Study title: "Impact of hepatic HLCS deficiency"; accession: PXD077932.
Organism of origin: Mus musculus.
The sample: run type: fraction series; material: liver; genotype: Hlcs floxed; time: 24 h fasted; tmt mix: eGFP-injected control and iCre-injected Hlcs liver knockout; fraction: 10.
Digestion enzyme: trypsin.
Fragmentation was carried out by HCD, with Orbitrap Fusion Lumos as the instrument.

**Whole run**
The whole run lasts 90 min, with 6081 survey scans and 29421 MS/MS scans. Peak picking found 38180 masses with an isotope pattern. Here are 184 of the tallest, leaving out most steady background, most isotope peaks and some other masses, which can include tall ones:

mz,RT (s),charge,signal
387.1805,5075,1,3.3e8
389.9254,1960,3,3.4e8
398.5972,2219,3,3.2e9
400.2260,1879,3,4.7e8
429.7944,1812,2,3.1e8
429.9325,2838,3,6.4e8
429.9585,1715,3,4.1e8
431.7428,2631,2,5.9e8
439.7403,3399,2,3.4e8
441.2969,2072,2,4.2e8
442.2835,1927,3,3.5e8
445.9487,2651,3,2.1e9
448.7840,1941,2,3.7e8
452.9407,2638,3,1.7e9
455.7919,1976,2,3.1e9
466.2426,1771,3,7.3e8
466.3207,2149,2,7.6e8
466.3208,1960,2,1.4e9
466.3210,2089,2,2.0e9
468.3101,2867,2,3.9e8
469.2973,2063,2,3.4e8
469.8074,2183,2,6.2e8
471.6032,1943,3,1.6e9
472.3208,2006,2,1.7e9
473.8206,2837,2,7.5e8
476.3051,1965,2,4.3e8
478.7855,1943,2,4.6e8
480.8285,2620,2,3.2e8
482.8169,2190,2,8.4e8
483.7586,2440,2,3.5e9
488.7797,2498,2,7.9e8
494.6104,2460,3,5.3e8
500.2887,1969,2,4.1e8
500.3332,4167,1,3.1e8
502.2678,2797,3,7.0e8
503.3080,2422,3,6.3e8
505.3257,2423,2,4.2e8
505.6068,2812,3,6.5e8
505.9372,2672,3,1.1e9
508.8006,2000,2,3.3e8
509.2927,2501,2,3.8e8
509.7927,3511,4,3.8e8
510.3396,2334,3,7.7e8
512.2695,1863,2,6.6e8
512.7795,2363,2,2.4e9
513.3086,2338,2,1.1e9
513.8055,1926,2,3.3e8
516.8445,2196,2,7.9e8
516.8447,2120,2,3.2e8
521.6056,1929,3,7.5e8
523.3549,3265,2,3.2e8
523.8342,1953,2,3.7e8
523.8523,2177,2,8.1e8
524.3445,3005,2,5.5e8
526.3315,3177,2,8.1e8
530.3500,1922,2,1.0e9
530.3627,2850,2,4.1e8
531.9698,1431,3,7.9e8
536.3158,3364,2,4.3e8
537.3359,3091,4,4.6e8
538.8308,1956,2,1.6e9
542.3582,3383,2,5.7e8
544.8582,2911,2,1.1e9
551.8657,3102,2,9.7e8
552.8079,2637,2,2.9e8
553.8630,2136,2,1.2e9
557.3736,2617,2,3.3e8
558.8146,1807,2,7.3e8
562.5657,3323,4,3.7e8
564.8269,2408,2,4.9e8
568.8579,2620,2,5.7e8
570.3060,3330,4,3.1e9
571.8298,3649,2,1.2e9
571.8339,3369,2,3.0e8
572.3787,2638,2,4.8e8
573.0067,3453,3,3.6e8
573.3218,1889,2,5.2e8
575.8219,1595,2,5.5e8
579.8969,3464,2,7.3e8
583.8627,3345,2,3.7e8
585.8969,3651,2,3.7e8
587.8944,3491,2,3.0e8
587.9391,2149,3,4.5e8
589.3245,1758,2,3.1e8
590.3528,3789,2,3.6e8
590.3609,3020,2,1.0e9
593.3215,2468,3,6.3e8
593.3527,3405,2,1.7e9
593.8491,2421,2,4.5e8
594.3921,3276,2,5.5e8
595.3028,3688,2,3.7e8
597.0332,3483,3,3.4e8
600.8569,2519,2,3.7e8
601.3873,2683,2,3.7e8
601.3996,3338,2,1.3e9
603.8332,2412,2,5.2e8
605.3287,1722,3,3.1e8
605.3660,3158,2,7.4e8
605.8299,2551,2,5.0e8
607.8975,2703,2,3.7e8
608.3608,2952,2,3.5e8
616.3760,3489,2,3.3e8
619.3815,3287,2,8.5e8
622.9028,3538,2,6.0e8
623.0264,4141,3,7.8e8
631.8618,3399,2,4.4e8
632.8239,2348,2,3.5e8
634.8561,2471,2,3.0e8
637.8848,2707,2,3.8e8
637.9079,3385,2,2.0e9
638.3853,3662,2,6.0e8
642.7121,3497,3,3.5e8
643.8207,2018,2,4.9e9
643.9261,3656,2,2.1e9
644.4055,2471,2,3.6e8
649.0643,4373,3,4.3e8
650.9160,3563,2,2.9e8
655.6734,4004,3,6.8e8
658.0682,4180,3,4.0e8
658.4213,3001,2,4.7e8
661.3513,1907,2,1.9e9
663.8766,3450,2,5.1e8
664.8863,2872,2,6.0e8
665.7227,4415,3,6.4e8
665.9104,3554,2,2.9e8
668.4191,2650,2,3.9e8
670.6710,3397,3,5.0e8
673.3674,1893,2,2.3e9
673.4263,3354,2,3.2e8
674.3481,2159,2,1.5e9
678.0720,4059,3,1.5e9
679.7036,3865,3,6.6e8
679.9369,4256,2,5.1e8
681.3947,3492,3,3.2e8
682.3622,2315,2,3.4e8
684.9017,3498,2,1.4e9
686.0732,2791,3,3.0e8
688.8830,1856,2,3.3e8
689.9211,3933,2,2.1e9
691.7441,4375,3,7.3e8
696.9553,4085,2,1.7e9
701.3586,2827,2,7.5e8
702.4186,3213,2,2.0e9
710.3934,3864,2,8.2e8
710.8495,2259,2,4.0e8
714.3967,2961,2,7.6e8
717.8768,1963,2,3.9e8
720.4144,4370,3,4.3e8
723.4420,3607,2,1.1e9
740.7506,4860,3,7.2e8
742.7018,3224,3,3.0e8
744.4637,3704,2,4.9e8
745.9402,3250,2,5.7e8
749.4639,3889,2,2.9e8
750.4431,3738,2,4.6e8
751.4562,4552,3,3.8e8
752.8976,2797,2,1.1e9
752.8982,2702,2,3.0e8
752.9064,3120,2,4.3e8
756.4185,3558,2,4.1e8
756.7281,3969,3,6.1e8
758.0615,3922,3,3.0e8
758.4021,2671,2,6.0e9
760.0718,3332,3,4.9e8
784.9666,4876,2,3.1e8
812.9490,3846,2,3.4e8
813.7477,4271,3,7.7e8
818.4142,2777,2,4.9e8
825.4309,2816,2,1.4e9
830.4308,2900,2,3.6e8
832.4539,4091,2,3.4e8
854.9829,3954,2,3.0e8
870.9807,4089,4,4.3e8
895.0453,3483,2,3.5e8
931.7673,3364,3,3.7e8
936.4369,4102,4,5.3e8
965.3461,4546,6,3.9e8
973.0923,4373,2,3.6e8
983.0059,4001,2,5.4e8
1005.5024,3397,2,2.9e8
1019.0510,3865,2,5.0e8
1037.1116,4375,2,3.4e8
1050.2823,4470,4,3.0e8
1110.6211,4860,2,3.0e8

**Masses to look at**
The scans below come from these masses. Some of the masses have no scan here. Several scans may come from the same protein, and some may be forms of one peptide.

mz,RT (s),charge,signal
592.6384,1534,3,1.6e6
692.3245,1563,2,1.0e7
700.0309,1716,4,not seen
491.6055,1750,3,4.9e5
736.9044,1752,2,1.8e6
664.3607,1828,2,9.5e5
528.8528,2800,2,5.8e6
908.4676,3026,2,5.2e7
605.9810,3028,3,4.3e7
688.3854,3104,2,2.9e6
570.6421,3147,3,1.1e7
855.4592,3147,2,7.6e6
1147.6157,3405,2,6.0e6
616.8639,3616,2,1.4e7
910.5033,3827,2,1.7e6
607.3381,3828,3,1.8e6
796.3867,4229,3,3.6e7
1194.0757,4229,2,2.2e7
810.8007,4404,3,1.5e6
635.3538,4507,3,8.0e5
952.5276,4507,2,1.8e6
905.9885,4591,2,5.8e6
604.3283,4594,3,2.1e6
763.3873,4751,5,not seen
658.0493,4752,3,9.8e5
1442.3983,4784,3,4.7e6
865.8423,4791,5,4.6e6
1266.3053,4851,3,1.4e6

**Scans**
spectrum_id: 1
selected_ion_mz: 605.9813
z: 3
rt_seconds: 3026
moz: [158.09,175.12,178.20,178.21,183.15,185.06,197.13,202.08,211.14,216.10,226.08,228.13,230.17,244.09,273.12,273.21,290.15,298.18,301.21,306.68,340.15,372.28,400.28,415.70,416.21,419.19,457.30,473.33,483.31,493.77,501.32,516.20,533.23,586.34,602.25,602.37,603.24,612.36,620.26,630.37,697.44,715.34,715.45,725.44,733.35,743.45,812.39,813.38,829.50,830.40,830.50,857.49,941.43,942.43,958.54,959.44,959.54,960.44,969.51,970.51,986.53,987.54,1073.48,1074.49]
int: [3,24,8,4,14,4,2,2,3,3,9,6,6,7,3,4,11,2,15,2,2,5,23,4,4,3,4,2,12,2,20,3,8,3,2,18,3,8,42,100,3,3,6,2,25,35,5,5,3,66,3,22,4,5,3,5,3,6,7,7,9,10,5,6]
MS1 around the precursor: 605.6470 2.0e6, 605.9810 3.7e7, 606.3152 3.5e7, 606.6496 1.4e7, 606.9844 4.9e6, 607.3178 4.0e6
Possible sequences:
#1 (tmt)-AVTELNEPLSNEDR: very strong
Source protein: 14-3-3 protein eta (Ywhah, P68510)
Assignments: y1 at 175.12 | y2 at 290.15 | y3 at 419.19 | y4 at 533.23 | y5 at 620.26 | y6 at 733.35 | y7 at 830.40 | y7++ at 415.70 | y8 at 959.44 | y9 at 1073.48 | b1 at 301.21 | b2 at 400.28 | b3 at 501.32 | b4 at 630.37 | b5 at 743.45 | b6 at 857.49 | b7 at 986.53 | y1-NH3 at 158.09 | y2-NH3 at 273.12 | y4-NH3 at 516.20 | y5-H2O at 602.25 | y5-NH3 at 603.24 | y6-H2O at 715.34 | y7-H2O at 812.39 | y7-NH3 at 813.38 | y8-H2O at 941.43 | b3-H2O at 483.31 | b4-H2O at 612.36 | b5-H2O at 725.44 | b7-NH3 at 969.51 | a1 at 273.21 | a2 at 372.28 | a3 at 473.33 | a4 at 602.37 | a5 at 715.45 | a6 at 829.50 | a7 at 958.54 | PL-CO internal at 183.15 | SN internal at 202.08 | PL internal at 211.14 | NE-CO internal at 216.10 | NE-H2O internal at 226.08 | LN internal at 228.13 | NE internal at 244.09 | PLS internal at 298.18 | whole tag at 230.17 | a7 isotope at 959.54 | b7-NH3 isotope at 970.51 | b7 isotope at 987.54 | y9 isotope at 1074.49

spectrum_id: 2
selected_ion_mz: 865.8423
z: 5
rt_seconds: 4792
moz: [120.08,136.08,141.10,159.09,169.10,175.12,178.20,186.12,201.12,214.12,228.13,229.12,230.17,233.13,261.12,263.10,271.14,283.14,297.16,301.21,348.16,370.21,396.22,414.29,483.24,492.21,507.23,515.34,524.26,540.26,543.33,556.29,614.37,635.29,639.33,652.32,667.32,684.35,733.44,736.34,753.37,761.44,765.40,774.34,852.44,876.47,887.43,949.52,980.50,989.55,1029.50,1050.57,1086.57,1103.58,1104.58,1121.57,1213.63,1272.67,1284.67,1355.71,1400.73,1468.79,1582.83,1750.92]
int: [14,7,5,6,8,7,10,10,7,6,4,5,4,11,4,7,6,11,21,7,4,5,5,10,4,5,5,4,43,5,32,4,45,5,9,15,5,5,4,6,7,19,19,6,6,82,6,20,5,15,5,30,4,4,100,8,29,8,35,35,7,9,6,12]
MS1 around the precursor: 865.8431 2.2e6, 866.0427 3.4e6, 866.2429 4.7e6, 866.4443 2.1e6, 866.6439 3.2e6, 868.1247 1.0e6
Possible sequences:
#1 (tmt)-ALEAFDLDPAQWGVNVQPYSGSPANLAAYTALLQPHDR: very strong
Source protein: Serine hydroxymethyltransferase, mitochondrial (Shmt2, Q9CZN7)
Assignments: y1 at 175.12 | y4 at 524.26 | y5 at 652.32 | y6 at 765.40 | y8 at 949.52 | y9 at 1050.57 | y10 at 1213.63 | y11 at 1284.67 | y12 at 1355.71 | y13 at 1468.79 | y14 at 1582.83 | y16 at 1750.92 | y21++ at 1121.57 | b1 at 301.21 | b2 at 414.29 | b3 at 543.33 | b4 at 614.37 | b5 at 761.44 | b6 at 876.47 | b7 at 989.55 | b8 at 1104.58 | b10 at 1272.67 | b11 at 1400.73 | y4-NH3 at 507.23 | y5-NH3 at 635.29 | b8-H2O at 1086.57 | a3 at 515.34 | a5 at 733.44 | PA-CO internal at 141.10 | PA internal at 169.10 | VN-CO internal at 186.12 | DL-CO internal at 201.12 | VN internal at 214.12 | VQ internal at 228.13 | DL internal at 229.12 | PY-CO internal at 233.13 | PY internal at 261.12 | FD internal at 263.10 | GVN internal at 271.14 | PAN internal at 283.14 | PAQ internal at 297.16 | EAF internal at 348.16 | GVNV internal at 370.21 | PANL internal at 396.22 | PAQW internal at 483.24 | PYSGS internal at 492.21 | PAQWG internal at 540.26 | PAQWGV internal at 639.33 | Imm-F at 120.08 | Imm-Y at 136.08 | Imm-W at 159.09 | whole tag at 230.17

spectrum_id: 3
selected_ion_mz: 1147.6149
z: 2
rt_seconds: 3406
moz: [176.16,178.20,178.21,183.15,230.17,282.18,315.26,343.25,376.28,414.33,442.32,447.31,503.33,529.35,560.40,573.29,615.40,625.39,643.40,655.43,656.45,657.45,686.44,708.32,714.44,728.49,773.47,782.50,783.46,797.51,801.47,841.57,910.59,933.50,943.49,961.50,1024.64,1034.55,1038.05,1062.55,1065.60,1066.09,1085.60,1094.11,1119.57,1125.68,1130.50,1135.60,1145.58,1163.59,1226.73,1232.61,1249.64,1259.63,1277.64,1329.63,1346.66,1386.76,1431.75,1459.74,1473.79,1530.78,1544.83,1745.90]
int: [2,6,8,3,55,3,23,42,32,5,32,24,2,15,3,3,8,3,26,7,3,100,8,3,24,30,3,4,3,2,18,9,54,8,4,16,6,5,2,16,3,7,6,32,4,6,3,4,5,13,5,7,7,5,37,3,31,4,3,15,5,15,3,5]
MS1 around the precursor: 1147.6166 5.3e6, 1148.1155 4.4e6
Possible sequences:
#1 (tmt)-IVSNASC(cam)TTNC(cam)LSPLAK(tmt): very strong
Source protein: a variant or close relative of Glyceraldehyde-3-phosphate dehydrogenase (Gapdh, P16858)
Assignments: y1 at 376.28 | y2 at 447.31 | y3 at 560.40 | y4 at 657.45 | b1 at 343.25 | b2 at 442.32 | b3 at 529.35 | b4 at 643.40 | b5 at 714.44 | b6 at 801.47 | b7 at 961.50 | b8 at 1062.55 | b9 at 1163.59 | b10 at 1277.64 | b4-H2O at 625.39 | b6-H2O at 783.46 | b7-H2O at 943.49 | b9-H2O at 1145.58 | b10-H2O at 1259.63 | a1 at 315.26 | a2 at 414.33 | a4 at 615.40 | a5 at 686.44 | a6 at 773.47 | a7 at 933.50 | a8 at 1034.55 | a9 at 1135.60 | a10 at 1249.64 | PLA internal at 282.18 | whole tag at 230.17

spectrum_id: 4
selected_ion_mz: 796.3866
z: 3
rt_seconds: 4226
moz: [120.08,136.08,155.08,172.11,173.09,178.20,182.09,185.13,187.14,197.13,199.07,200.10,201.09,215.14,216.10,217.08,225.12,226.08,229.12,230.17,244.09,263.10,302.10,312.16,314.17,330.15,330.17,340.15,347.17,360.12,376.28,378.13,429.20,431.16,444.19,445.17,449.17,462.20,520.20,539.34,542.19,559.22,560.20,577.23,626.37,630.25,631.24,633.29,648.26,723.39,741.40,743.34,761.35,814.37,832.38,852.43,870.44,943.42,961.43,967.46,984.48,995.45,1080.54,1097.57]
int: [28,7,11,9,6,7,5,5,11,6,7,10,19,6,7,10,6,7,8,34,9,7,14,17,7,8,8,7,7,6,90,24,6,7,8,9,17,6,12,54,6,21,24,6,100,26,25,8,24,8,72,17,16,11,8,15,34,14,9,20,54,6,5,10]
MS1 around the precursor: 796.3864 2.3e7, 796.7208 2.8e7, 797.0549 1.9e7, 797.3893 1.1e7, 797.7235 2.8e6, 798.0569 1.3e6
Possible sequences:
#1 QAFDDAIAELDTLNEDSYK(tmt): very strong
Source protein: 14-3-3 protein eta (Ywhah, P68510)
Assignments: y1 at 376.28 | y2 at 539.34 | y3 at 626.37 | y4 at 741.40 | y5 at 870.44 | y6 at 984.48 | y7 at 1097.57 | b2 at 200.10 | b3 at 347.17 | b4 at 462.20 | b5 at 577.23 | b6 at 648.26 | b7 at 761.35 | b8 at 832.38 | b9 at 961.43 | y4-H2O at 723.39 | y5-H2O at 852.43 | y6-NH3 at 967.46 | y7-NH3 at 1080.54 | b2-H2O at 182.09 | b3-NH3 at 330.15 | b4-H2O at 444.19 | b4-NH3 at 445.17 | b5-H2O at 559.22 | b5-NH3 at 560.20 | b6-H2O at 630.25 | b6-NH3 at 631.24 | b7-H2O at 743.34 | b8-H2O at 814.37 | b9-H2O at 943.42 | a2 at 172.11 | AE-CO internal at 173.09 | AI internal at 185.13 | TL-CO internal at 187.14 | TL-H2O internal at 197.13 | DT-H2O internal at 199.07 | AE internal at 201.09 | TL internal at 215.14 | NE-CO internal at 216.10 | DT internal at 217.08 | NE-H2O internal at 226.08 | LD internal at 229.12 | NE internal at 244.09 | FD internal at 263.10 | DDA internal at 302.10 | LDT-H2O internal at 312.16 | IAE internal at 314.17 | LDT internal at 330.17 | FDD internal at 378.13 | AELD internal at 429.20 | AFDD internal at 449.17 | Imm-F at 120.08 | Imm-Y at 136.08 | whole tag at 230.17

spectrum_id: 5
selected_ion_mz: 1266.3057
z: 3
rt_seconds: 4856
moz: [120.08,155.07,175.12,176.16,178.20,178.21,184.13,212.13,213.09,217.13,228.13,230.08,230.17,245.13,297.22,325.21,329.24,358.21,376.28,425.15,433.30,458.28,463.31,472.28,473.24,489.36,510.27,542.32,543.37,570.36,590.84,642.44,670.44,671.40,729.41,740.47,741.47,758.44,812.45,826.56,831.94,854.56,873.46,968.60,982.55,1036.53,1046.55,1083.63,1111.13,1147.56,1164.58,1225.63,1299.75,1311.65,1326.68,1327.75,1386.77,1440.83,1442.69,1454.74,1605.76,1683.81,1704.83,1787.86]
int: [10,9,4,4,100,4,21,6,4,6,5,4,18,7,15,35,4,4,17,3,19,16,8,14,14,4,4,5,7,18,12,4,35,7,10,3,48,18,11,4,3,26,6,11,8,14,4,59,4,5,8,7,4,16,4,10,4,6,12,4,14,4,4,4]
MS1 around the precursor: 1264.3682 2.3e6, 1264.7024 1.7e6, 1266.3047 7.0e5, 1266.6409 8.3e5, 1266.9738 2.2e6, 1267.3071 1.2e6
Possible sequences:
#1 (tmt)-VEIVAINDPFIDLNYM(ox)VYMFQYDSTHGK(tmt): very strong
Source protein: Glyceraldehyde-3-phosphate dehydrogenase (Gapdh, P16858)
Assignments: y1 at 376.28 | y2 at 433.30 | y3 at 570.36 | y4 at 671.40 | y5 at 758.44 | y6 at 873.46 | y7 at 1036.53 | y8 at 1164.58 | y9 at 1311.65 | y10 at 1442.69 | y11 at 1605.76 | y12 at 1704.83 | b1 at 329.24 | b2 at 458.28 | b4 at 670.44 | b5 at 741.47 | b6 at 854.56 | b7 at 968.60 | b8 at 1083.63 | b10 at 1327.75 | b11 at 1440.83 | y8-NH3 at 1147.56 | y13-CH4SO at 1787.86 | a3 at 543.37 | a4 at 642.44 | a6 at 826.56 | a10 at 1299.75 | DP internal at 213.09 | PF-CO internal at 217.13 | IN internal at 228.13 | PF internal at 245.13 | PFI internal at 358.21 | NYM(ox) internal at 425.15 | DPFI internal at 473.24 | Imm-F at 120.08 | whole tag at 230.17

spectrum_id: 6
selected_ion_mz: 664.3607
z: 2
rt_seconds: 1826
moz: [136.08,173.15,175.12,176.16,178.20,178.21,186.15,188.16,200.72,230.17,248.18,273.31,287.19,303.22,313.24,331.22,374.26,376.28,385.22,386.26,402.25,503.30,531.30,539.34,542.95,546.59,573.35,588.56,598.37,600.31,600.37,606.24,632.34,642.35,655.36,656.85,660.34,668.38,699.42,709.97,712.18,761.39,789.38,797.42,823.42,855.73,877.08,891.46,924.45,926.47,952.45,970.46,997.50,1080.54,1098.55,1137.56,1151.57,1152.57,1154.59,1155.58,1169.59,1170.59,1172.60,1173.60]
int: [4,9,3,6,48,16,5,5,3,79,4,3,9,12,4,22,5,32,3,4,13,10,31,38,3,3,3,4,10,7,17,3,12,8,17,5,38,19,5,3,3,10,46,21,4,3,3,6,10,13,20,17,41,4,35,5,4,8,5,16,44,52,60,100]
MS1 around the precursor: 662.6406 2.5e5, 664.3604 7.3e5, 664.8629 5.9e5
Possible sequences:
#1 (tmt)-TAEEEYK(tmt): very strong
Source protein: Rho-associated protein kinase 1 (Rock1, P70335)
Assignments: y1 at 376.28 | y2 at 539.34 | y3 at 668.38 | y4 at 797.42 | y5 at 926.47 | y6 at 997.50 | b1 at 331.22 | b2 at 402.25 | b3 at 531.30 | b4 at 660.34 | b5 at 789.38 | b6 at 952.45 | a1 at 303.22 | a2 at 374.26 | a3 at 503.30 | a4 at 632.34 | a5 at 761.39 | a6 at 924.45 | precursor-H2O++ at 655.36 | Imm-Y at 136.08 | whole tag at 230.17

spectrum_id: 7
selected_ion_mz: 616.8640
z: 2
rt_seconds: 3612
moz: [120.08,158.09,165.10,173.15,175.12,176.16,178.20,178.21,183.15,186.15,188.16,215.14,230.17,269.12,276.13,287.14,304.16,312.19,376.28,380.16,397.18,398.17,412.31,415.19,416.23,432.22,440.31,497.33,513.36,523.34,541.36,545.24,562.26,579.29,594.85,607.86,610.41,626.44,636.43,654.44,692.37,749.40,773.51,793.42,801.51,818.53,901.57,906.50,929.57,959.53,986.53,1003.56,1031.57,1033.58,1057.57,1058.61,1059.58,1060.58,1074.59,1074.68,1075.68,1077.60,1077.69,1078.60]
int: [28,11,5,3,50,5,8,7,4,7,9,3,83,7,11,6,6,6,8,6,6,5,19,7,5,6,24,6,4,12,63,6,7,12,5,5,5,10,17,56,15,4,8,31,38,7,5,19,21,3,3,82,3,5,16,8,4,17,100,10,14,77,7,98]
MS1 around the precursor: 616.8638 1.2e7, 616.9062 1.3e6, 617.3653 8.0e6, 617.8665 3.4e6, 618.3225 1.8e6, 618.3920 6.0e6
Possible sequences:
#1 (tmt)-PITIFQER: very strong
Source protein: Glyceraldehyde-3-phosphate dehydrogenase (Gapdh, P16858)
Assignments: y1 at 175.12 | y2 at 304.16 | y3 at 432.22 | y4 at 579.29 | y5 at 692.37 | y6 at 793.42 | y7 at 906.50 | b2 at 440.31 | b3 at 541.36 | b4 at 654.44 | b5 at 801.51 | b6 at 929.57 | b7 at 1058.61 | y1-NH3 at 158.09 | y2-NH3 at 287.14 | y3-NH3 at 415.19 | y4-NH3 at 562.26 | b3-H2O at 523.34 | b4-H2O at 636.43 | a2 at 412.31 | a3 at 513.36 | a4 at 626.44 | a5 at 773.51 | a6 at 901.57 | precursor-H2O++ at 607.86 | IT internal at 215.14 | FQ internal at 276.13 | Imm-F at 120.08 | whole tag at 230.17

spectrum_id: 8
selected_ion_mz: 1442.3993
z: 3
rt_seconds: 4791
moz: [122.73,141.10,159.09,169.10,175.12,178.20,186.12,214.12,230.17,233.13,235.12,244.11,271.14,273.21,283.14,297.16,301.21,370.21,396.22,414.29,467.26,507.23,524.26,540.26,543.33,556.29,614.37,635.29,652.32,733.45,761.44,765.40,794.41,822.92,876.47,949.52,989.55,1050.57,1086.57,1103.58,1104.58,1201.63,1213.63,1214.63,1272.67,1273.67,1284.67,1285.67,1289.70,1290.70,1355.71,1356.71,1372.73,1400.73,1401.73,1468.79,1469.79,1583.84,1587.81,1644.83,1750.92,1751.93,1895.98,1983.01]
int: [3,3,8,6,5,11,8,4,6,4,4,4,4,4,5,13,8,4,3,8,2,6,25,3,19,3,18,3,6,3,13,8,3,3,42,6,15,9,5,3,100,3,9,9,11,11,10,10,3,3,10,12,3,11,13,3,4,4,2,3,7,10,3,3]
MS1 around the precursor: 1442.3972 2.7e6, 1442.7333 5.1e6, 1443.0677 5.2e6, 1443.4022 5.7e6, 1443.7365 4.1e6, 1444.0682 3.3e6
The same neutral mass as scan 2, at another charge and at about the same time. Recurring here: that scan's y6, y8, y9, y10, y11, y12, y13 and y16.
Possible sequences:
#1 (tmt)-ALEAFDLDPAQWGVNVQPYSGSPANLAAYTALLQPHDR: very strong
Source protein: Serine hydroxymethyltransferase, mitochondrial (Shmt2, Q9CZN7)
Assignments: y1 at 175.12 | y4 at 524.26 | y5 at 652.32 | y6 at 765.40 | y8 at 949.52 | y9 at 1050.57 | y10 at 1213.63 | y11 at 1284.67 | y12 at 1355.71 | y13 at 1468.79 | y16 at 1750.92 | b1 at 301.21 | b2 at 414.29 | b3 at 543.33 | b4 at 614.37 | b5 at 761.44 | b6 at 876.47 | b7 at 989.55 | b8 at 1104.58 | b9 at 1201.63 | b10 at 1272.67 | b11 at 1400.73 | y4-NH3 at 507.23 | y5-NH3 at 635.29 | b8-H2O at 1086.57 | a1 at 273.21 | a5 at 733.45 | a11 at 1372.73 | PA-CO internal at 141.10 | PA internal at 169.10 | VN-CO internal at 186.12 | VN internal at 214.12 | PH internal at 235.12 | WG internal at 244.11 | GVN internal at 271.14 | PAN internal at 283.14 | PAQ internal at 297.16 | GVNV internal at 370.21 | PANL internal at 396.22 | PANLA internal at 467.26 | PAQWG internal at 540.26 | Imm-W at 159.09 | whole tag at 230.17 | y10 isotope at 1214.63 | b10 isotope at 1273.67 | y11 isotope at 1285.67 | y12 isotope at 1356.71 | b11 isotope at 1401.73 | y13 isotope at 1469.79 | y16 isotope at 1751.93

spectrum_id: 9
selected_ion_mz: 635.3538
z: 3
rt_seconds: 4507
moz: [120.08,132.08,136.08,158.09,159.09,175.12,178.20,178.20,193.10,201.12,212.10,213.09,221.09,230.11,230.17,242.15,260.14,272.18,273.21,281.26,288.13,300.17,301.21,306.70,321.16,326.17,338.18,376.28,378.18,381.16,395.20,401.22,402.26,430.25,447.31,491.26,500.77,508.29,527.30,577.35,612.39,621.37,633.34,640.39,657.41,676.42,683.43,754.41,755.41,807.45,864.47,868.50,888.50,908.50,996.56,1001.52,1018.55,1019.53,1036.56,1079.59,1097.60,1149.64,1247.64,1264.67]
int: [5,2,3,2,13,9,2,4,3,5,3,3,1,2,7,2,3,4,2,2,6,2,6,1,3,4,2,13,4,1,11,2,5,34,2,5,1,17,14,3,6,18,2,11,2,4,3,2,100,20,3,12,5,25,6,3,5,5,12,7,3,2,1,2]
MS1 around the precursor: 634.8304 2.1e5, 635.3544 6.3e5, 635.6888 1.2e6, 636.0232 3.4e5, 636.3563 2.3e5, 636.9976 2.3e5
Possible sequences:
#1 (tmt)-AEPIDIQTWILGYR: very strong
Source protein: Acyl-CoA:lysophosphatidylglycerol acyltransferase 1 (Lpgat1, Q91YX5)
Assignments: y1 at 175.12 | y2 at 338.18 | y3 at 395.20 | y4 at 508.29 | y5 at 621.37 | y6 at 807.45 | y7 at 908.50 | y8 at 1036.56 | y9 at 1149.64 | y10 at 1264.67 | b1 at 301.21 | b2 at 430.25 | b3 at 527.30 | b4 at 640.39 | b5 at 755.41 | b6 at 868.50 | b7 at 996.56 | b8 at 1097.60 | y1-NH3 at 158.09 | y2-NH3 at 321.16 | y3-NH3 at 378.18 | y4-NH3 at 491.26 | y8-H2O at 1018.55 | y8-NH3 at 1019.53 | y10-NH3 at 1247.64 | b8-H2O at 1079.59 | a1 at 273.21 | a2 at 402.26 | a4 at 612.39 | GY-CO internal at 193.10 | QT-H2O internal at 212.10 | GY internal at 221.09 | QT internal at 230.11 | IQ internal at 242.15 | TW-CO internal at 260.14 | WI-CO internal at 272.18 | TW internal at 288.13 | WI internal at 300.17 | PID internal at 326.17 | TWI internal at 401.22 | Imm-Y at 136.08 | Imm-W at 159.09 | whole tag at 230.17

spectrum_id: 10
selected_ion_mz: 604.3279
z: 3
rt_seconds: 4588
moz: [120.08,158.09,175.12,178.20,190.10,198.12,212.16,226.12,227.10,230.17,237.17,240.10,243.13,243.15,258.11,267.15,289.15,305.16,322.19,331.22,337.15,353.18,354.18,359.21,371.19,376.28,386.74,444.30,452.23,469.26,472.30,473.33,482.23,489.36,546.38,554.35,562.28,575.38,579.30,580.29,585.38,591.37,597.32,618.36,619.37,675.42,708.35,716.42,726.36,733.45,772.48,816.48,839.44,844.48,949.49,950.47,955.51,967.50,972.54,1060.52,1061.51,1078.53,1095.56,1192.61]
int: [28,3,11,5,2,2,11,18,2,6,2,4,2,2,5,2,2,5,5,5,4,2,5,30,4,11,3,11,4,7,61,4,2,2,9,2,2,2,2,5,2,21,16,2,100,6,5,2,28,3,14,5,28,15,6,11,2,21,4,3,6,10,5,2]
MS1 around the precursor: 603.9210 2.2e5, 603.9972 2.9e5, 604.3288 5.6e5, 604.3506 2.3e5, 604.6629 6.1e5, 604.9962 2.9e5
Possible sequences:
#1 (tmt)-ELFPQQLEQFFR: very strong
Source protein: Carbonic anhydrase 14 (Ca14, Q9WVT6)
Assignments: y1 at 175.12 | y2 at 322.19 | y3 at 469.26 | y4 at 597.32 | y5 at 726.36 | y6 at 839.44 | y7 at 967.50 | y8 at 1095.56 | y9 at 1192.61 | b1 at 359.21 | b2 at 472.30 | b3 at 619.37 | b4 at 716.42 | b5 at 844.48 | b6 at 972.54 | y1-NH3 at 158.09 | y2-NH3 at 305.16 | y3-NH3 at 452.23 | y4-H2O at 579.30 | y4-NH3 at 580.29 | y5-H2O at 708.35 | y7-H2O at 949.49 | y7-NH3 at 950.47 | y8-NH3 at 1078.53 | b6-NH3 at 955.51 | a1 at 331.22 | a2 at 444.30 | a3 at 591.37 | a5 at 816.48 | PQ-CO internal at 198.12 | PQ internal at 226.12 | EQ-H2O internal at 240.10 | LE internal at 243.13 | EQ internal at 258.11 | QLE-H2O internal at 353.18 | PQQ internal at 354.18 | QLE internal at 371.19 | Imm-F at 120.08 | whole tag at 230.17

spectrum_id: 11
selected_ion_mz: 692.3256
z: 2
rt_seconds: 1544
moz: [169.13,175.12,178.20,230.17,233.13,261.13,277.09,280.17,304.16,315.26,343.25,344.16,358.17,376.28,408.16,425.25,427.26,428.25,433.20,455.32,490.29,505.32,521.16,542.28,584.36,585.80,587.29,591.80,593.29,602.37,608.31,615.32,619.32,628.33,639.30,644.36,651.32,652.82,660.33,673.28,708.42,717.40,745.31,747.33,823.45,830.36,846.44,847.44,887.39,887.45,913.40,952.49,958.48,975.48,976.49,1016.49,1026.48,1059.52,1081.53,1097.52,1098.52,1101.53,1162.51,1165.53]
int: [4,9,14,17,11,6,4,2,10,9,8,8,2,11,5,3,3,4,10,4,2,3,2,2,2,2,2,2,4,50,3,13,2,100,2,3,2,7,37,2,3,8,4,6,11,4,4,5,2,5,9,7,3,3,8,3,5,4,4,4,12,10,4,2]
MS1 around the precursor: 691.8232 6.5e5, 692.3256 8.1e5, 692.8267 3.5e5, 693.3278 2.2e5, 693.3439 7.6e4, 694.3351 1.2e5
Possible sequences:
#1 (tmt)-LM(ox)M(ox)AQDEER: moderate
Source protein: Exportin-T (Xpot, Q9CRT8), if the peptide is right
Assignments: y1 at 175.12 | y2 at 304.16 | y3 at 433.20 | y6 at 747.33 | b1 at 343.25 | b2 at 490.29 | y7-CH4SO at 830.36 | b3-H2O at 619.32 | b4-CH4SO at 644.36 | b6-CH4SO at 887.45 | b7-CH4SO at 1016.49 | a1 at 315.26 | precursor-CH4SO++ at 660.33 | whole tag at 230.17

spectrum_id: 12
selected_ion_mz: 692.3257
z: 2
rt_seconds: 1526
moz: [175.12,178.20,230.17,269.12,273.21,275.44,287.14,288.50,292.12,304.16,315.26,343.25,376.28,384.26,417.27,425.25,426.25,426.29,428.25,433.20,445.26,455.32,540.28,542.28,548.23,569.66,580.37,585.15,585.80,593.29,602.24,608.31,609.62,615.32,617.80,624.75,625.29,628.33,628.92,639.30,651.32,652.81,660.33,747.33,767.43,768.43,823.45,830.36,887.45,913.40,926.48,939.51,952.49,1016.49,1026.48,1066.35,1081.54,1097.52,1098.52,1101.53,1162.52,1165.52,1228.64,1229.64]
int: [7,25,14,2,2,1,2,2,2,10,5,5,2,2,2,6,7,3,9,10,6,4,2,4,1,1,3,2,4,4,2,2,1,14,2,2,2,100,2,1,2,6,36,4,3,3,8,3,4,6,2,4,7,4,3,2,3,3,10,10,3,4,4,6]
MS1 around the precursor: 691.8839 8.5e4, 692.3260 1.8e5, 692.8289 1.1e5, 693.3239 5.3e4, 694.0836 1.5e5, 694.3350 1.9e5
Possible sequences:
#1 (tmt)-LM(ox)M(ox)AQDEER: strong
Source protein: Exportin-T (Xpot, Q9CRT8)
Assignments: y1 at 175.12 | y2 at 304.16 | y3 at 433.20 | y4 at 548.23 | y6 at 747.33 | b1 at 343.25 | y2-NH3 at 287.14 | y7-CH4SO at 830.36 | b2-CH4SO at 426.29 | b6-CH4SO at 887.45 | b7-CH4SO at 1016.49 | a1 at 315.26 | precursor-CH4SO++ at 660.33 | whole tag at 230.17

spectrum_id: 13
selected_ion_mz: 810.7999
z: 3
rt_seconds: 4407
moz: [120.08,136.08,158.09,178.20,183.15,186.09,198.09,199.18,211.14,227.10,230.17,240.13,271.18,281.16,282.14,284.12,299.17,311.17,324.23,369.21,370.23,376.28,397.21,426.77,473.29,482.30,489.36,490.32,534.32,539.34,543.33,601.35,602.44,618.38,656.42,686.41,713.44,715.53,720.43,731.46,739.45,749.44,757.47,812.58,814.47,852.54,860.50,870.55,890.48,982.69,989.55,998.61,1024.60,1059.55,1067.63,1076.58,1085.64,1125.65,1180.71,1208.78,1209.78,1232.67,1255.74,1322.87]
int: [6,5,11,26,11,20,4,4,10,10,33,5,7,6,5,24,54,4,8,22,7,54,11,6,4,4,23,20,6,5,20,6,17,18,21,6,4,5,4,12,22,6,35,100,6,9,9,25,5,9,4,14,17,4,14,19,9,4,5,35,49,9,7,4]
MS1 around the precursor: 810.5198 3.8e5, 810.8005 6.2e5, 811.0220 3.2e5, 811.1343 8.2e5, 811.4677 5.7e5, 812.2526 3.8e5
Possible sequences:
#1 (tmt)-AIELTLQSLGVSEELQNK(tmt): very strong
Source protein: Tyrosine-protein kinase Mer (Mertk, Q60805)
Assignments: y1 at 376.28 | y2 at 490.32 | y3 at 618.38 | y4 at 731.46 | y5 at 860.50 | y6 at 989.55 | y7 at 1076.58 | y9 at 1232.67 | b3 at 543.33 | b4 at 656.42 | b5 at 757.47 | b6 at 870.55 | b7 at 998.61 | b8 at 1085.64 | b10 at 1255.74 | y2-NH3 at 473.29 | y3-NH3 at 601.35 | y7-NH3 at 1059.55 | b5-H2O at 739.45 | b6-H2O at 852.54 | b8-H2O at 1067.63 | b9-H2O at 1180.71 | whole tag at 230.17

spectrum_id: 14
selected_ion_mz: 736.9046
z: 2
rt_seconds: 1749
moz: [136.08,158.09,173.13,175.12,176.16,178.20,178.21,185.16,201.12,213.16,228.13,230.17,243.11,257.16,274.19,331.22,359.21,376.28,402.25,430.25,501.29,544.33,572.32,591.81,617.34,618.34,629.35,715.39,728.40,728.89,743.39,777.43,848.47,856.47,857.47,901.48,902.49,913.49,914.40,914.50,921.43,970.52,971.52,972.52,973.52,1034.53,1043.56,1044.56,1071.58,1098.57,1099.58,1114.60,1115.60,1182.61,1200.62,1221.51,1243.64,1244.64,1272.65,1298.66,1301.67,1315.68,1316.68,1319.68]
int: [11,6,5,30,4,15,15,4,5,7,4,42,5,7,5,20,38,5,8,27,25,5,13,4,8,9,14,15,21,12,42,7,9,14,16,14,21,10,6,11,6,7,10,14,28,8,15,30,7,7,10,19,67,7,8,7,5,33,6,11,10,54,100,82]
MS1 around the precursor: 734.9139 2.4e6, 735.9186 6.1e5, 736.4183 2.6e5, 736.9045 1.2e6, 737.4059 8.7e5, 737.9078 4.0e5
Possible sequences:
#1 (tmt)-EAAAGNIGGQTVR: very strong
Source protein: Multifunctional protein CAD (Cad, B2RQC6)
Assignments: y1 at 175.12 | y2 at 274.19 | y6 at 617.34 | y9 at 901.48 | y10 at 972.52 | y11 at 1043.56 | y12 at 1114.60 | b1 at 359.21 | b2 at 430.25 | b3 at 501.29 | b4 at 572.32 | b5 at 629.35 | b6 at 743.39 | b7 at 856.47 | b8 at 913.49 | b9 at 970.52 | b10 at 1098.57 | y1-NH3 at 158.09 | y2-NH3 at 257.16 | a1 at 331.22 | a2 at 402.25 | a4 at 544.33 | a6 at 715.39 | IGG internal at 228.13 | AGN internal at 243.11 | whole tag at 230.17 | b8 isotope at 914.50

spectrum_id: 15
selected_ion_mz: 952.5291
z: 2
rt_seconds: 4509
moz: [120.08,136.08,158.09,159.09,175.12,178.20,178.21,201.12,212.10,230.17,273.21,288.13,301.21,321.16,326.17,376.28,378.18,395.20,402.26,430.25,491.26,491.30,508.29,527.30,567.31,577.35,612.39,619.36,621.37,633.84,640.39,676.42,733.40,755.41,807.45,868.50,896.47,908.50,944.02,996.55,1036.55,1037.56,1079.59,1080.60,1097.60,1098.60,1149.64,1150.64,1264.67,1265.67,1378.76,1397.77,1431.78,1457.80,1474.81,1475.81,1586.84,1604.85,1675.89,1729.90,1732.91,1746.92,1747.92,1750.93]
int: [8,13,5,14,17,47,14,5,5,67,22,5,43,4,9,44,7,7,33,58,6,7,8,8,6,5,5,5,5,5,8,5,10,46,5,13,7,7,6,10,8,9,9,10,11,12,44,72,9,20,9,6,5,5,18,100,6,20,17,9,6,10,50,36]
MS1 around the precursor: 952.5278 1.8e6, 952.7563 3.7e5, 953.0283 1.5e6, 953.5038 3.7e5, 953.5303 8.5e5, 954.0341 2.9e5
The same neutral mass as scan 9, at another charge and at about the same time. Shared peaks include that scan's y3, y4, y5, y6, y7, y8, y9 and y10.
Possible sequences:
#1 (tmt)-AEPIDIQTWILGYR: very strong
Source protein: Acyl-CoA:lysophosphatidylglycerol acyltransferase 1 (Lpgat1, Q91YX5)
Assignments: y1 at 175.12 | y3 at 395.20 | y4 at 508.29 | y5 at 621.37 | y6 at 807.45 | y7 at 908.50 | y8 at 1036.55 | y9 at 1149.64 | y10 at 1264.67 | y12 at 1474.81 | b1 at 301.21 | b2 at 430.25 | b3 at 527.30 | b4 at 640.39 | b5 at 755.41 | b6 at 868.50 | b7 at 996.55 | b8 at 1097.60 | y1-NH3 at 158.09 | y2-NH3 at 321.16 | y3-NH3 at 378.18 | y4-NH3 at 491.26 | b8-H2O at 1079.59 | b9-H2O at 1265.67 | b10-H2O at 1378.76 | a1 at 273.21 | a2 at 402.26 | a4 at 612.39 | TW internal at 288.13 | PID internal at 326.17 | PIDIQ internal at 567.31 | Imm-Y at 136.08 | Imm-W at 159.09 | whole tag at 230.17 | y8 isotope at 1037.56 | b8-H2O isotope at 1080.60 | b8 isotope at 1098.60

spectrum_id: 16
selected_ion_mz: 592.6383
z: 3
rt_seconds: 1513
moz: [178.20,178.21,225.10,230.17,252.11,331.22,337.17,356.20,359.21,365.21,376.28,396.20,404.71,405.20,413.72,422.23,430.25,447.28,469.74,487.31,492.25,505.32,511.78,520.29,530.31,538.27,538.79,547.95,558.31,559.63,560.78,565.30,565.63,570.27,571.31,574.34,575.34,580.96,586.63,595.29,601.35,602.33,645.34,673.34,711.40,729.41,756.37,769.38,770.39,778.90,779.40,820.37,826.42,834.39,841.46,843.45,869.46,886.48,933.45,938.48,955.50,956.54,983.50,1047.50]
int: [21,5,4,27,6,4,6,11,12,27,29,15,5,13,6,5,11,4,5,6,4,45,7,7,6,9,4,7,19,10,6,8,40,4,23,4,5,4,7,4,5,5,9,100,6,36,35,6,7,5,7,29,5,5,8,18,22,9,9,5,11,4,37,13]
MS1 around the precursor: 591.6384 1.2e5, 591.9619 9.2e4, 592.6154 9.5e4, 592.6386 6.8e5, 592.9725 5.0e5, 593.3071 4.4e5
Possible sequences:
#1 (tmt)-EAQDM(ox)LNHSEK(tmt): very strong
Source protein: Rho-associated protein kinase 1 (Rock1, P70335)
Assignments: y1 at 376.28 | y2 at 505.32 | y4 at 729.41 | y4++ at 365.21 | y5 at 843.45 | y5++ at 422.23 | y6 at 956.54 | b1 at 359.21 | b2 at 430.25 | b3 at 558.31 | b4 at 673.34 | b5 at 820.37 | b6 at 933.45 | b7 at 1047.50 | y2-H2O at 487.31 | y3-H2O at 574.34 | y4-H2O at 711.40 | y4-H2O++ at 356.20 | y5-NH3 at 826.42 | y5-NH3++ at 413.72 | b5-CH4SO at 756.37 | b6-CH4SO at 869.46 | b7-CH4SO at 983.50 | a1 at 331.22 | a3 at 530.31 | a4 at 645.34 | precursor-CH4SO+++ at 571.31 | precursor-H2O+++ at 586.63 | HS internal at 225.10 | NH internal at 252.11 | whole tag at 230.17

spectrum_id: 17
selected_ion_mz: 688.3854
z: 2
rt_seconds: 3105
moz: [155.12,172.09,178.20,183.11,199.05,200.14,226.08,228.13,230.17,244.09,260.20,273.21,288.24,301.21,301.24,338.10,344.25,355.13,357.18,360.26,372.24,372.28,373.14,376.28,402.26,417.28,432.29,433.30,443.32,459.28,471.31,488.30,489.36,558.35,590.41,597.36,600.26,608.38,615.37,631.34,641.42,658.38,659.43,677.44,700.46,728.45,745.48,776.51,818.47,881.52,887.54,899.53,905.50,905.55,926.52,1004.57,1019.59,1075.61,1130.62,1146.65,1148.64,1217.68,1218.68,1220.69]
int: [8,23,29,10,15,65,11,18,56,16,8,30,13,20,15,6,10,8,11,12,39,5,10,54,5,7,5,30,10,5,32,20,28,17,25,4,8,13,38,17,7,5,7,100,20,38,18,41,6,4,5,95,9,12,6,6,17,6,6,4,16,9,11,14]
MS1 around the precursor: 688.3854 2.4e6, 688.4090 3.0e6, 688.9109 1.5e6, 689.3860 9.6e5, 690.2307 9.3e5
Possible sequences:
#1 NIENEVSTLK(tmt): very strong
Source protein: Rho-associated protein kinase 1 (Rock1, P70335)
Assignments: y1 at 376.28 | y2 at 489.36 | y3 at 590.41 | y4 at 677.44 | y5 at 776.51 | y6 at 905.55 | y7 at 1019.59 | y8 at 1148.64 | b2 at 228.13 | b3 at 357.18 | b5 at 600.26 | y4-H2O at 659.43 | y6-H2O at 887.54 | y8-H2O at 1130.62 | a2 at 200.14 | ENE-H2O internal at 355.13 | ENE internal at 373.14 | whole tag at 230.17

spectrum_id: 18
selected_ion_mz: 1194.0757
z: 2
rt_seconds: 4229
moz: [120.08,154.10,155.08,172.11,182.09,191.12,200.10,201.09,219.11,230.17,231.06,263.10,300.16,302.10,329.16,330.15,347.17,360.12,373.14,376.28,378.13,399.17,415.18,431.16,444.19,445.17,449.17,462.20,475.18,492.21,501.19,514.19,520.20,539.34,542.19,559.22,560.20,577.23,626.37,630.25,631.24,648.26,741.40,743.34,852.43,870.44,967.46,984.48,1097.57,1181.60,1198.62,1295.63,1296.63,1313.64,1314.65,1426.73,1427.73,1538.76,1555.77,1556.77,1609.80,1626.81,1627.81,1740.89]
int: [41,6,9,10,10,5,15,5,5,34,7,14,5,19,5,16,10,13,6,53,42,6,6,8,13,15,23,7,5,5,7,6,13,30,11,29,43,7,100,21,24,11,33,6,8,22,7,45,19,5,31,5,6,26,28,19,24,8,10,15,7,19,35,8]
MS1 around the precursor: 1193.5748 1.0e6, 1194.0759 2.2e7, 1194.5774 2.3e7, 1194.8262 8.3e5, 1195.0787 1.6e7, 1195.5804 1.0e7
The same neutral mass as scan 4, in a different charge state and at about the same time. The peaks in common include scan 4's b6, y1, y2, y3, y4, y5, y6 and y7.
Possible sequences:
#1 QAFDDAIAELDTLNEDSYK(tmt): very strong
Source protein: 14-3-3 protein eta (Ywhah, P68510)
Assignments: y1 at 376.28 | y2 at 539.34 | y3 at 626.37 | y4 at 741.40 | y5 at 870.44 | y6 at 984.48 | y7 at 1097.57 | y8 at 1198.62 | y9 at 1313.64 | y10 at 1426.73 | y11 at 1555.77 | y12 at 1626.81 | b2 at 200.10 | b3 at 347.17 | b4 at 462.20 | b5 at 577.23 | b6 at 648.26 | y5-H2O at 852.43 | y6-NH3 at 967.46 | y9-H2O at 1295.63 | y9-NH3 at 1296.63 | y12-NH3 at 1609.80 | b2-H2O at 182.09 | b3-H2O at 329.16 | b3-NH3 at 330.15 | b4-H2O at 444.19 | b4-NH3 at 445.17 | b5-H2O at 559.22 | b5-NH3 at 560.20 | b6-H2O at 630.25 | b6-NH3 at 631.24 | b7-H2O at 743.34 | a2 at 172.11 | AF-CO internal at 191.12 | AE internal at 201.09 | AF internal at 219.11 | DD internal at 231.06 | FD internal at 263.10 | DAI internal at 300.16 | DDA internal at 302.10 | FDD internal at 378.13 | DDAI internal at 415.18 | AFDD internal at 449.17 | Imm-F at 120.08 | whole tag at 230.17 | y9 isotope at 1314.65 | y10 isotope at 1427.73 | y11 isotope at 1556.77 | y12 isotope at 1627.81

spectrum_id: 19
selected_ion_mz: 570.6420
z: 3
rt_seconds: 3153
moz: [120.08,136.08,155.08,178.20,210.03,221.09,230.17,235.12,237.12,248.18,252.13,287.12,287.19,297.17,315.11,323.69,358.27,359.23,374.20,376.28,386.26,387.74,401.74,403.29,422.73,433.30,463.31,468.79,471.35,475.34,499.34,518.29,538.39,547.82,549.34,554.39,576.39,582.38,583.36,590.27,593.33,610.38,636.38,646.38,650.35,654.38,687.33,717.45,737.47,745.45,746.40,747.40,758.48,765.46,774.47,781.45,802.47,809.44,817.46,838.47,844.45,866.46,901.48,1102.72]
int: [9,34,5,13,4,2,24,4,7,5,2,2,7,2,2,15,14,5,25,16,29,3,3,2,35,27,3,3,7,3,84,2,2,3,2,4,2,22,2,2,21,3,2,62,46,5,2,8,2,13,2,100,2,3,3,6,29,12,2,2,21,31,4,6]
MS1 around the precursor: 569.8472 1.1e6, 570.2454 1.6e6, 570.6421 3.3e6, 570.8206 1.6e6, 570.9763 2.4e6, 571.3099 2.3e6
Possible sequences:
#1 (tmt)-GVLM(ox)YGPPGC(cam)GK(tmt): very strong
Source protein: 26S proteasome regulatory subunit 6B (Psmc4, P54775)
Assignments: y1 at 376.28 | y2 at 433.30 | y3 at 593.33 | y3++ at 297.17 | y4 at 650.35 | y5 at 747.40 | y5++ at 374.20 | y6 at 844.45 | y6++ at 422.73 | y7 at 901.48 | b1 at 287.19 | b2 at 386.26 | b3 at 499.34 | b4 at 646.38 | b5 at 809.44 | b6 at 866.46 | b4-CH4SO at 582.38 | b5-CH4SO at 745.45 | b6-CH4SO at 802.47 | a2 at 358.27 | a3 at 471.35 | a5 at 781.45 | a6 at 838.47 | GP internal at 155.08 | YG internal at 221.09 | GPP internal at 252.13 | PGC(cam) internal at 315.11 | Imm-Y at 136.08 | whole tag at 230.17

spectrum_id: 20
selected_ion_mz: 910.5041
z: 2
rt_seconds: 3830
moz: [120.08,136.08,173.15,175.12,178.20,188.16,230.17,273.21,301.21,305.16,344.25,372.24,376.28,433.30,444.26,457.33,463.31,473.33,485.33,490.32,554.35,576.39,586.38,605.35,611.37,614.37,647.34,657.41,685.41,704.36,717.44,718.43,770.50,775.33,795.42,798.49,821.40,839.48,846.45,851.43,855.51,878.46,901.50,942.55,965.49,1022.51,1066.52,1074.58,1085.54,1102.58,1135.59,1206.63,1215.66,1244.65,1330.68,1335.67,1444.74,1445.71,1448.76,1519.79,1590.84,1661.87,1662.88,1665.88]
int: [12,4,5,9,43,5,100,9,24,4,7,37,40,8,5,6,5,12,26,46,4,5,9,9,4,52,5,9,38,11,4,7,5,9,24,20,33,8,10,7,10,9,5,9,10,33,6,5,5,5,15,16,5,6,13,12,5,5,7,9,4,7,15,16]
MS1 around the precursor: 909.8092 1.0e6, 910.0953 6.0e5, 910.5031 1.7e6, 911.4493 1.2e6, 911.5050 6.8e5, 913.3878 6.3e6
Possible sequences:
#1 (tmt)-AALEALGSC(cam)LN(deam)NK(tmt): very strong
Source protein: Serine hydroxymethyltransferase, mitochondrial (Shmt2, Q9CZN7)
Assignments: y1 at 376.28 | y2 at 490.32 | y3 at 605.35 | y4 at 718.43 | y5 at 878.46 | y6 at 965.49 | y7 at 1022.51 | y8 at 1135.59 | y9 at 1206.63 | y10 at 1335.67 | y11 at 1448.76 | y12 at 1519.79 | b1 at 301.21 | b2 at 372.24 | b3 at 485.33 | b4 at 614.37 | b5 at 685.41 | b6 at 798.49 | b7 at 855.51 | b8 at 942.55 | b9 at 1102.58 | b10 at 1215.66 | b11 at 1330.68 | b12 at 1444.74 | a1 at 273.21 | a2 at 344.25 | a3 at 457.33 | a4 at 586.38 | a5 at 657.41 | a6 at 770.50 | a9 at 1074.58 | precursor-H2O++ at 901.50 | whole tag at 230.17

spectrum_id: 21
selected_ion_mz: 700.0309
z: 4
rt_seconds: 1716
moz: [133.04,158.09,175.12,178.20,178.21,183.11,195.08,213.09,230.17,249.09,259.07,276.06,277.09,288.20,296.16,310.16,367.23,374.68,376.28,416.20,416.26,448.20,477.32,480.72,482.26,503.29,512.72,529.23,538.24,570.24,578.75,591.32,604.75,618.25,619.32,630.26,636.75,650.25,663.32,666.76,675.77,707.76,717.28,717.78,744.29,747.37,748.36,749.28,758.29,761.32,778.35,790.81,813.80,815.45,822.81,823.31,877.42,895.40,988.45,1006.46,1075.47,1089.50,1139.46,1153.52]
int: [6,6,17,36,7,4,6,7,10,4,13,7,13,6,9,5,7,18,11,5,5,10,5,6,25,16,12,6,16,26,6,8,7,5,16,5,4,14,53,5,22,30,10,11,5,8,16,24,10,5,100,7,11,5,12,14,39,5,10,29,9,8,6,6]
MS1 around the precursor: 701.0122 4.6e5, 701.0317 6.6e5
Possible sequences:
#1 (tmt)-HDHEM(ox)EDC(cam)DTEM(ox)EVDC(cam)SQLR: very strong
Source protein: Ran-binding protein 9 (Ranbp9, P69566)
Assignments: y1 at 175.12 | y2 at 288.20 | y3 at 416.26 | y4 at 503.29 | y5 at 663.32 | y6 at 778.35 | y7 at 877.42 | y8 at 1006.46 | b1 at 367.23 | b2 at 482.26 | b3 at 619.32 | b3++ at 310.16 | b4 at 748.36 | b4++ at 374.68 | b5 at 895.40 | b5++ at 448.20 | b6++ at 512.72 | b7 at 1139.46 | b7++ at 570.24 | b8++ at 650.25 | b9++ at 707.76 | b10++ at 758.29 | b11++ at 822.81 | y1-NH3 at 158.09 | y6-NH3 at 761.32 | y8-H2O at 988.45 | y9-CH4SO at 1089.50 | b7-CH4SO at 1075.47 | b10-H2O++ at 749.28 | b11-H2O++ at 813.80 | a3 at 591.32 | EM(ox)-CO internal at 249.09 | EM(ox)-H2O internal at 259.07 | DC(cam) internal at 276.06 | EM(ox) internal at 277.09 | Imm-C(cam) at 133.04 | whole tag at 230.17 | b11++ isotope at 823.31

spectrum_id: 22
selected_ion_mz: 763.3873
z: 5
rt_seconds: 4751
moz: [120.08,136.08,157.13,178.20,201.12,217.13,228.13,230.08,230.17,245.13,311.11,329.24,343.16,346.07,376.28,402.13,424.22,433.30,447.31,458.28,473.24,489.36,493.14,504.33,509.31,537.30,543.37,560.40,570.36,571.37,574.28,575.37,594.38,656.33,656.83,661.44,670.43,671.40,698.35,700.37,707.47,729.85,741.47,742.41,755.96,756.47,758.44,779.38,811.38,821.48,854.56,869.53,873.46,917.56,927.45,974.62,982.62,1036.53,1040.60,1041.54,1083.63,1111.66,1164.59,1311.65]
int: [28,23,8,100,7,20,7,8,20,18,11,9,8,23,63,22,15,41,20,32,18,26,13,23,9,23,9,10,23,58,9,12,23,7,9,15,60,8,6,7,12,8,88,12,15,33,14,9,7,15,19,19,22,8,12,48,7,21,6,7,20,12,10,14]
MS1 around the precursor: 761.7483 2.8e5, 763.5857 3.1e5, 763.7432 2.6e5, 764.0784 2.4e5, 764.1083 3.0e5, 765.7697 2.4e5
Against scan 5, the neutral mass is about 16.00 Da heavier. Recurring here: scan 5's y2, y3, y4, y5, y6, y7, y8 and y9.
Possible sequences:
#1 (tmt)-VEIVAINDPFIDLNYM(ox)VYM(ox)FQYDSTHGK(tmt): very strong
Source protein: Glyceraldehyde-3-phosphate dehydrogenase (Gapdh, P16858)
Assignments: y1 at 376.28 | y2 at 433.30 | y3 at 570.36 | y4 at 671.40 | y5 at 758.44 | y6 at 873.46 | y7 at 1036.53 | y8 at 1164.59 | y9 at 1311.65 | y9++ at 656.33 | y10++ at 729.85 | y11++ at 811.38 | y12+++ at 574.28 | b1 at 329.24 | b2 at 458.28 | b3 at 571.37 | b4 at 670.43 | b5 at 741.47 | b6 at 854.56 | b8 at 1083.63 | y11-CH4SO++ at 779.38 | a3 at 543.37 | PF-CO internal at 217.13 | IN internal at 228.13 | PF internal at 245.13 | YM(ox) internal at 311.11 | IND internal at 343.16 | DPFI internal at 473.24 | PFIDLN internal at 700.37 | Imm-F at 120.08 | Imm-Y at 136.08 | whole tag at 230.17 | y9++ isotope at 656.83

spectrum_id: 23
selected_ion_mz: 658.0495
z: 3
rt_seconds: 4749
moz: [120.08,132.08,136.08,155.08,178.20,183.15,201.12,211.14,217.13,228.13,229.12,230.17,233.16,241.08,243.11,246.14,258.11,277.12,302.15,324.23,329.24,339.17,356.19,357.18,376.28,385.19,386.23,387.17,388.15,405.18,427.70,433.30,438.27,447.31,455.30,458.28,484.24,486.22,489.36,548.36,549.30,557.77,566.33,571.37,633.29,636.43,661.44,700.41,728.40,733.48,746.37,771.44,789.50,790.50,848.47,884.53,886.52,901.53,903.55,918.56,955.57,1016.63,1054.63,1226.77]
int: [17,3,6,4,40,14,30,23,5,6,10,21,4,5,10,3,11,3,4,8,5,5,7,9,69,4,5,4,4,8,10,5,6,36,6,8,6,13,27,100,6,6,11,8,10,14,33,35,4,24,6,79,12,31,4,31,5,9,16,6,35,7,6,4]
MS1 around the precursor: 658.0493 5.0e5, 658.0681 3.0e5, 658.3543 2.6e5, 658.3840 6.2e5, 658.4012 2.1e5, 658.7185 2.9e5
Possible sequences:
#1 DLQEFIPLINQITAK(tmt): very strong
Source protein: Exportin-T (Xpot, Q9CRT8)
Assignments: y1 at 376.28 | y2 at 447.31 | y3 at 548.36 | y4 at 661.44 | y5 at 789.50 | y6 at 903.55 | y7 at 1016.63 | y9 at 1226.77 | b2 at 229.12 | b3 at 357.18 | b4 at 486.22 | b5 at 633.29 | b6 at 746.37 | y6-NH3 at 886.52 | b3-H2O at 339.17 | a2 at 201.12 | IPL internal at 324.23 | INQ internal at 356.19 | QEF-H2O internal at 387.17 | QEF internal at 405.18 | PLIN internal at 438.27 | PLINQ internal at 566.33 | Imm-F at 120.08 | whole tag at 230.17

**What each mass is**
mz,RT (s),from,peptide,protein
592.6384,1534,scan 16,(tmt)-EAQDM(ox)LNHSEK(tmt),Rock1
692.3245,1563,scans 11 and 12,(tmt)-LM(ox)M(ox)AQDEER,Xpot
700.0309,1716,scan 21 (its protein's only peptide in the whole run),(tmt)-HDHEM(ox)EDC(cam)DTEM(ox)EVDC(cam)SQLR,Ranbp9 (rests on one peptide)
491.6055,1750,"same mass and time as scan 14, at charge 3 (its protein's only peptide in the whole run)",(tmt)-EAAAGNIGGQTVR,Cad (rests on one peptide)
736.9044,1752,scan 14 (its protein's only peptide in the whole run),(tmt)-EAAAGNIGGQTVR,Cad (rests on one peptide)
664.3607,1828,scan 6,(tmt)-TAEEEYK(tmt),Rock1
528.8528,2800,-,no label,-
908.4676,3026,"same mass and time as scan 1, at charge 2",(tmt)-AVTELNEPLSNEDR,Ywhah
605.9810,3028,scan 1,(tmt)-AVTELNEPLSNEDR,Ywhah
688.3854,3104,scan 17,NIENEVSTLK(tmt),Rock1
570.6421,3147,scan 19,(tmt)-GVLM(ox)YGPPGC(cam)GK(tmt),Psmc4
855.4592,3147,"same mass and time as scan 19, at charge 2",(tmt)-GVLM(ox)YGPPGC(cam)GK(tmt),Psmc4
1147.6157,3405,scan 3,(tmt)-IVSNASC(cam)TTNC(cam)LSPLAK(tmt),a variant or close relative of Gapdh
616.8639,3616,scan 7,(tmt)-PITIFQER,Gapdh
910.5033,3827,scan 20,(tmt)-AALEALGSC(cam)LN(deam)NK(tmt),Shmt2
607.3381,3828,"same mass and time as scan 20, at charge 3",(tmt)-AALEALGSC(cam)LN(deam)NK(tmt),Shmt2
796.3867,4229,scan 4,QAFDDAIAELDTLNEDSYK(tmt),Ywhah
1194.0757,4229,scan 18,QAFDDAIAELDTLNEDSYK(tmt),Ywhah
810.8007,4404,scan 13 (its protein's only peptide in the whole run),(tmt)-AIELTLQSLGVSEELQNK(tmt),Mertk (rests on one peptide)
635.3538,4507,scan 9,(tmt)-AEPIDIQTWILGYR,Lpgat1
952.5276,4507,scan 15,(tmt)-AEPIDIQTWILGYR,Lpgat1
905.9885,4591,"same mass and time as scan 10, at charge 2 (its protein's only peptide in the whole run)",(tmt)-ELFPQQLEQFFR,Ca14 (rests on one peptide)
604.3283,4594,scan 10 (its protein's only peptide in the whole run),(tmt)-ELFPQQLEQFFR,Ca14 (rests on one peptide)
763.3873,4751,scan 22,(tmt)-VEIVAINDPFIDLNYM(ox)VYM(ox)FQYDSTHGK(tmt),Gapdh
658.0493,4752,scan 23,DLQEFIPLINQITAK(tmt),Xpot
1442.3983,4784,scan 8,(tmt)-ALEAFDLDPAQWGVNVQPYSGSPANLAAYTALLQPHDR,Shmt2
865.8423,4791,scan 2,(tmt)-ALEAFDLDPAQWGVNVQPYSGSPANLAAYTALLQPHDR,Shmt2
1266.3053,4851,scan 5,(tmt)-VEIVAINDPFIDLNYM(ox)VYMFQYDSTHGK(tmt),Gapdh

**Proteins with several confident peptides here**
- Scans 1, 4 and 18: 2 peptides of 14-3-3 protein eta (Ywhah, P68510). These scans cover residues 29-42 and 199-217 of its 246 residues.
- Scans 2, 8 and 20: 2 peptides of Serine hydroxymethyltransferase, mitochondrial (Shmt2, Q9CZN7). These scans cover residues 83-95 and 123-160 of its 504 residues.
- Scans 3, 5, 7 and 22: 3 peptides of Glyceraldehyde-3-phosphate dehydrogenase (Gapdh, P16858) or of its close relatives.
- Scans 6, 16 and 17: 3 peptides of Rho-associated protein kinase 1 (Rock1, P70335). These scans cover residues 511-520, 654-664 and 968-974 of its 1354 residues.
- Scans 12 and 23: 2 peptides of Exportin-T (Xpot, Q9CRT8). These scans cover residues 636-644 and 739-753 of its 963 residues. Scan 11 may belong here too.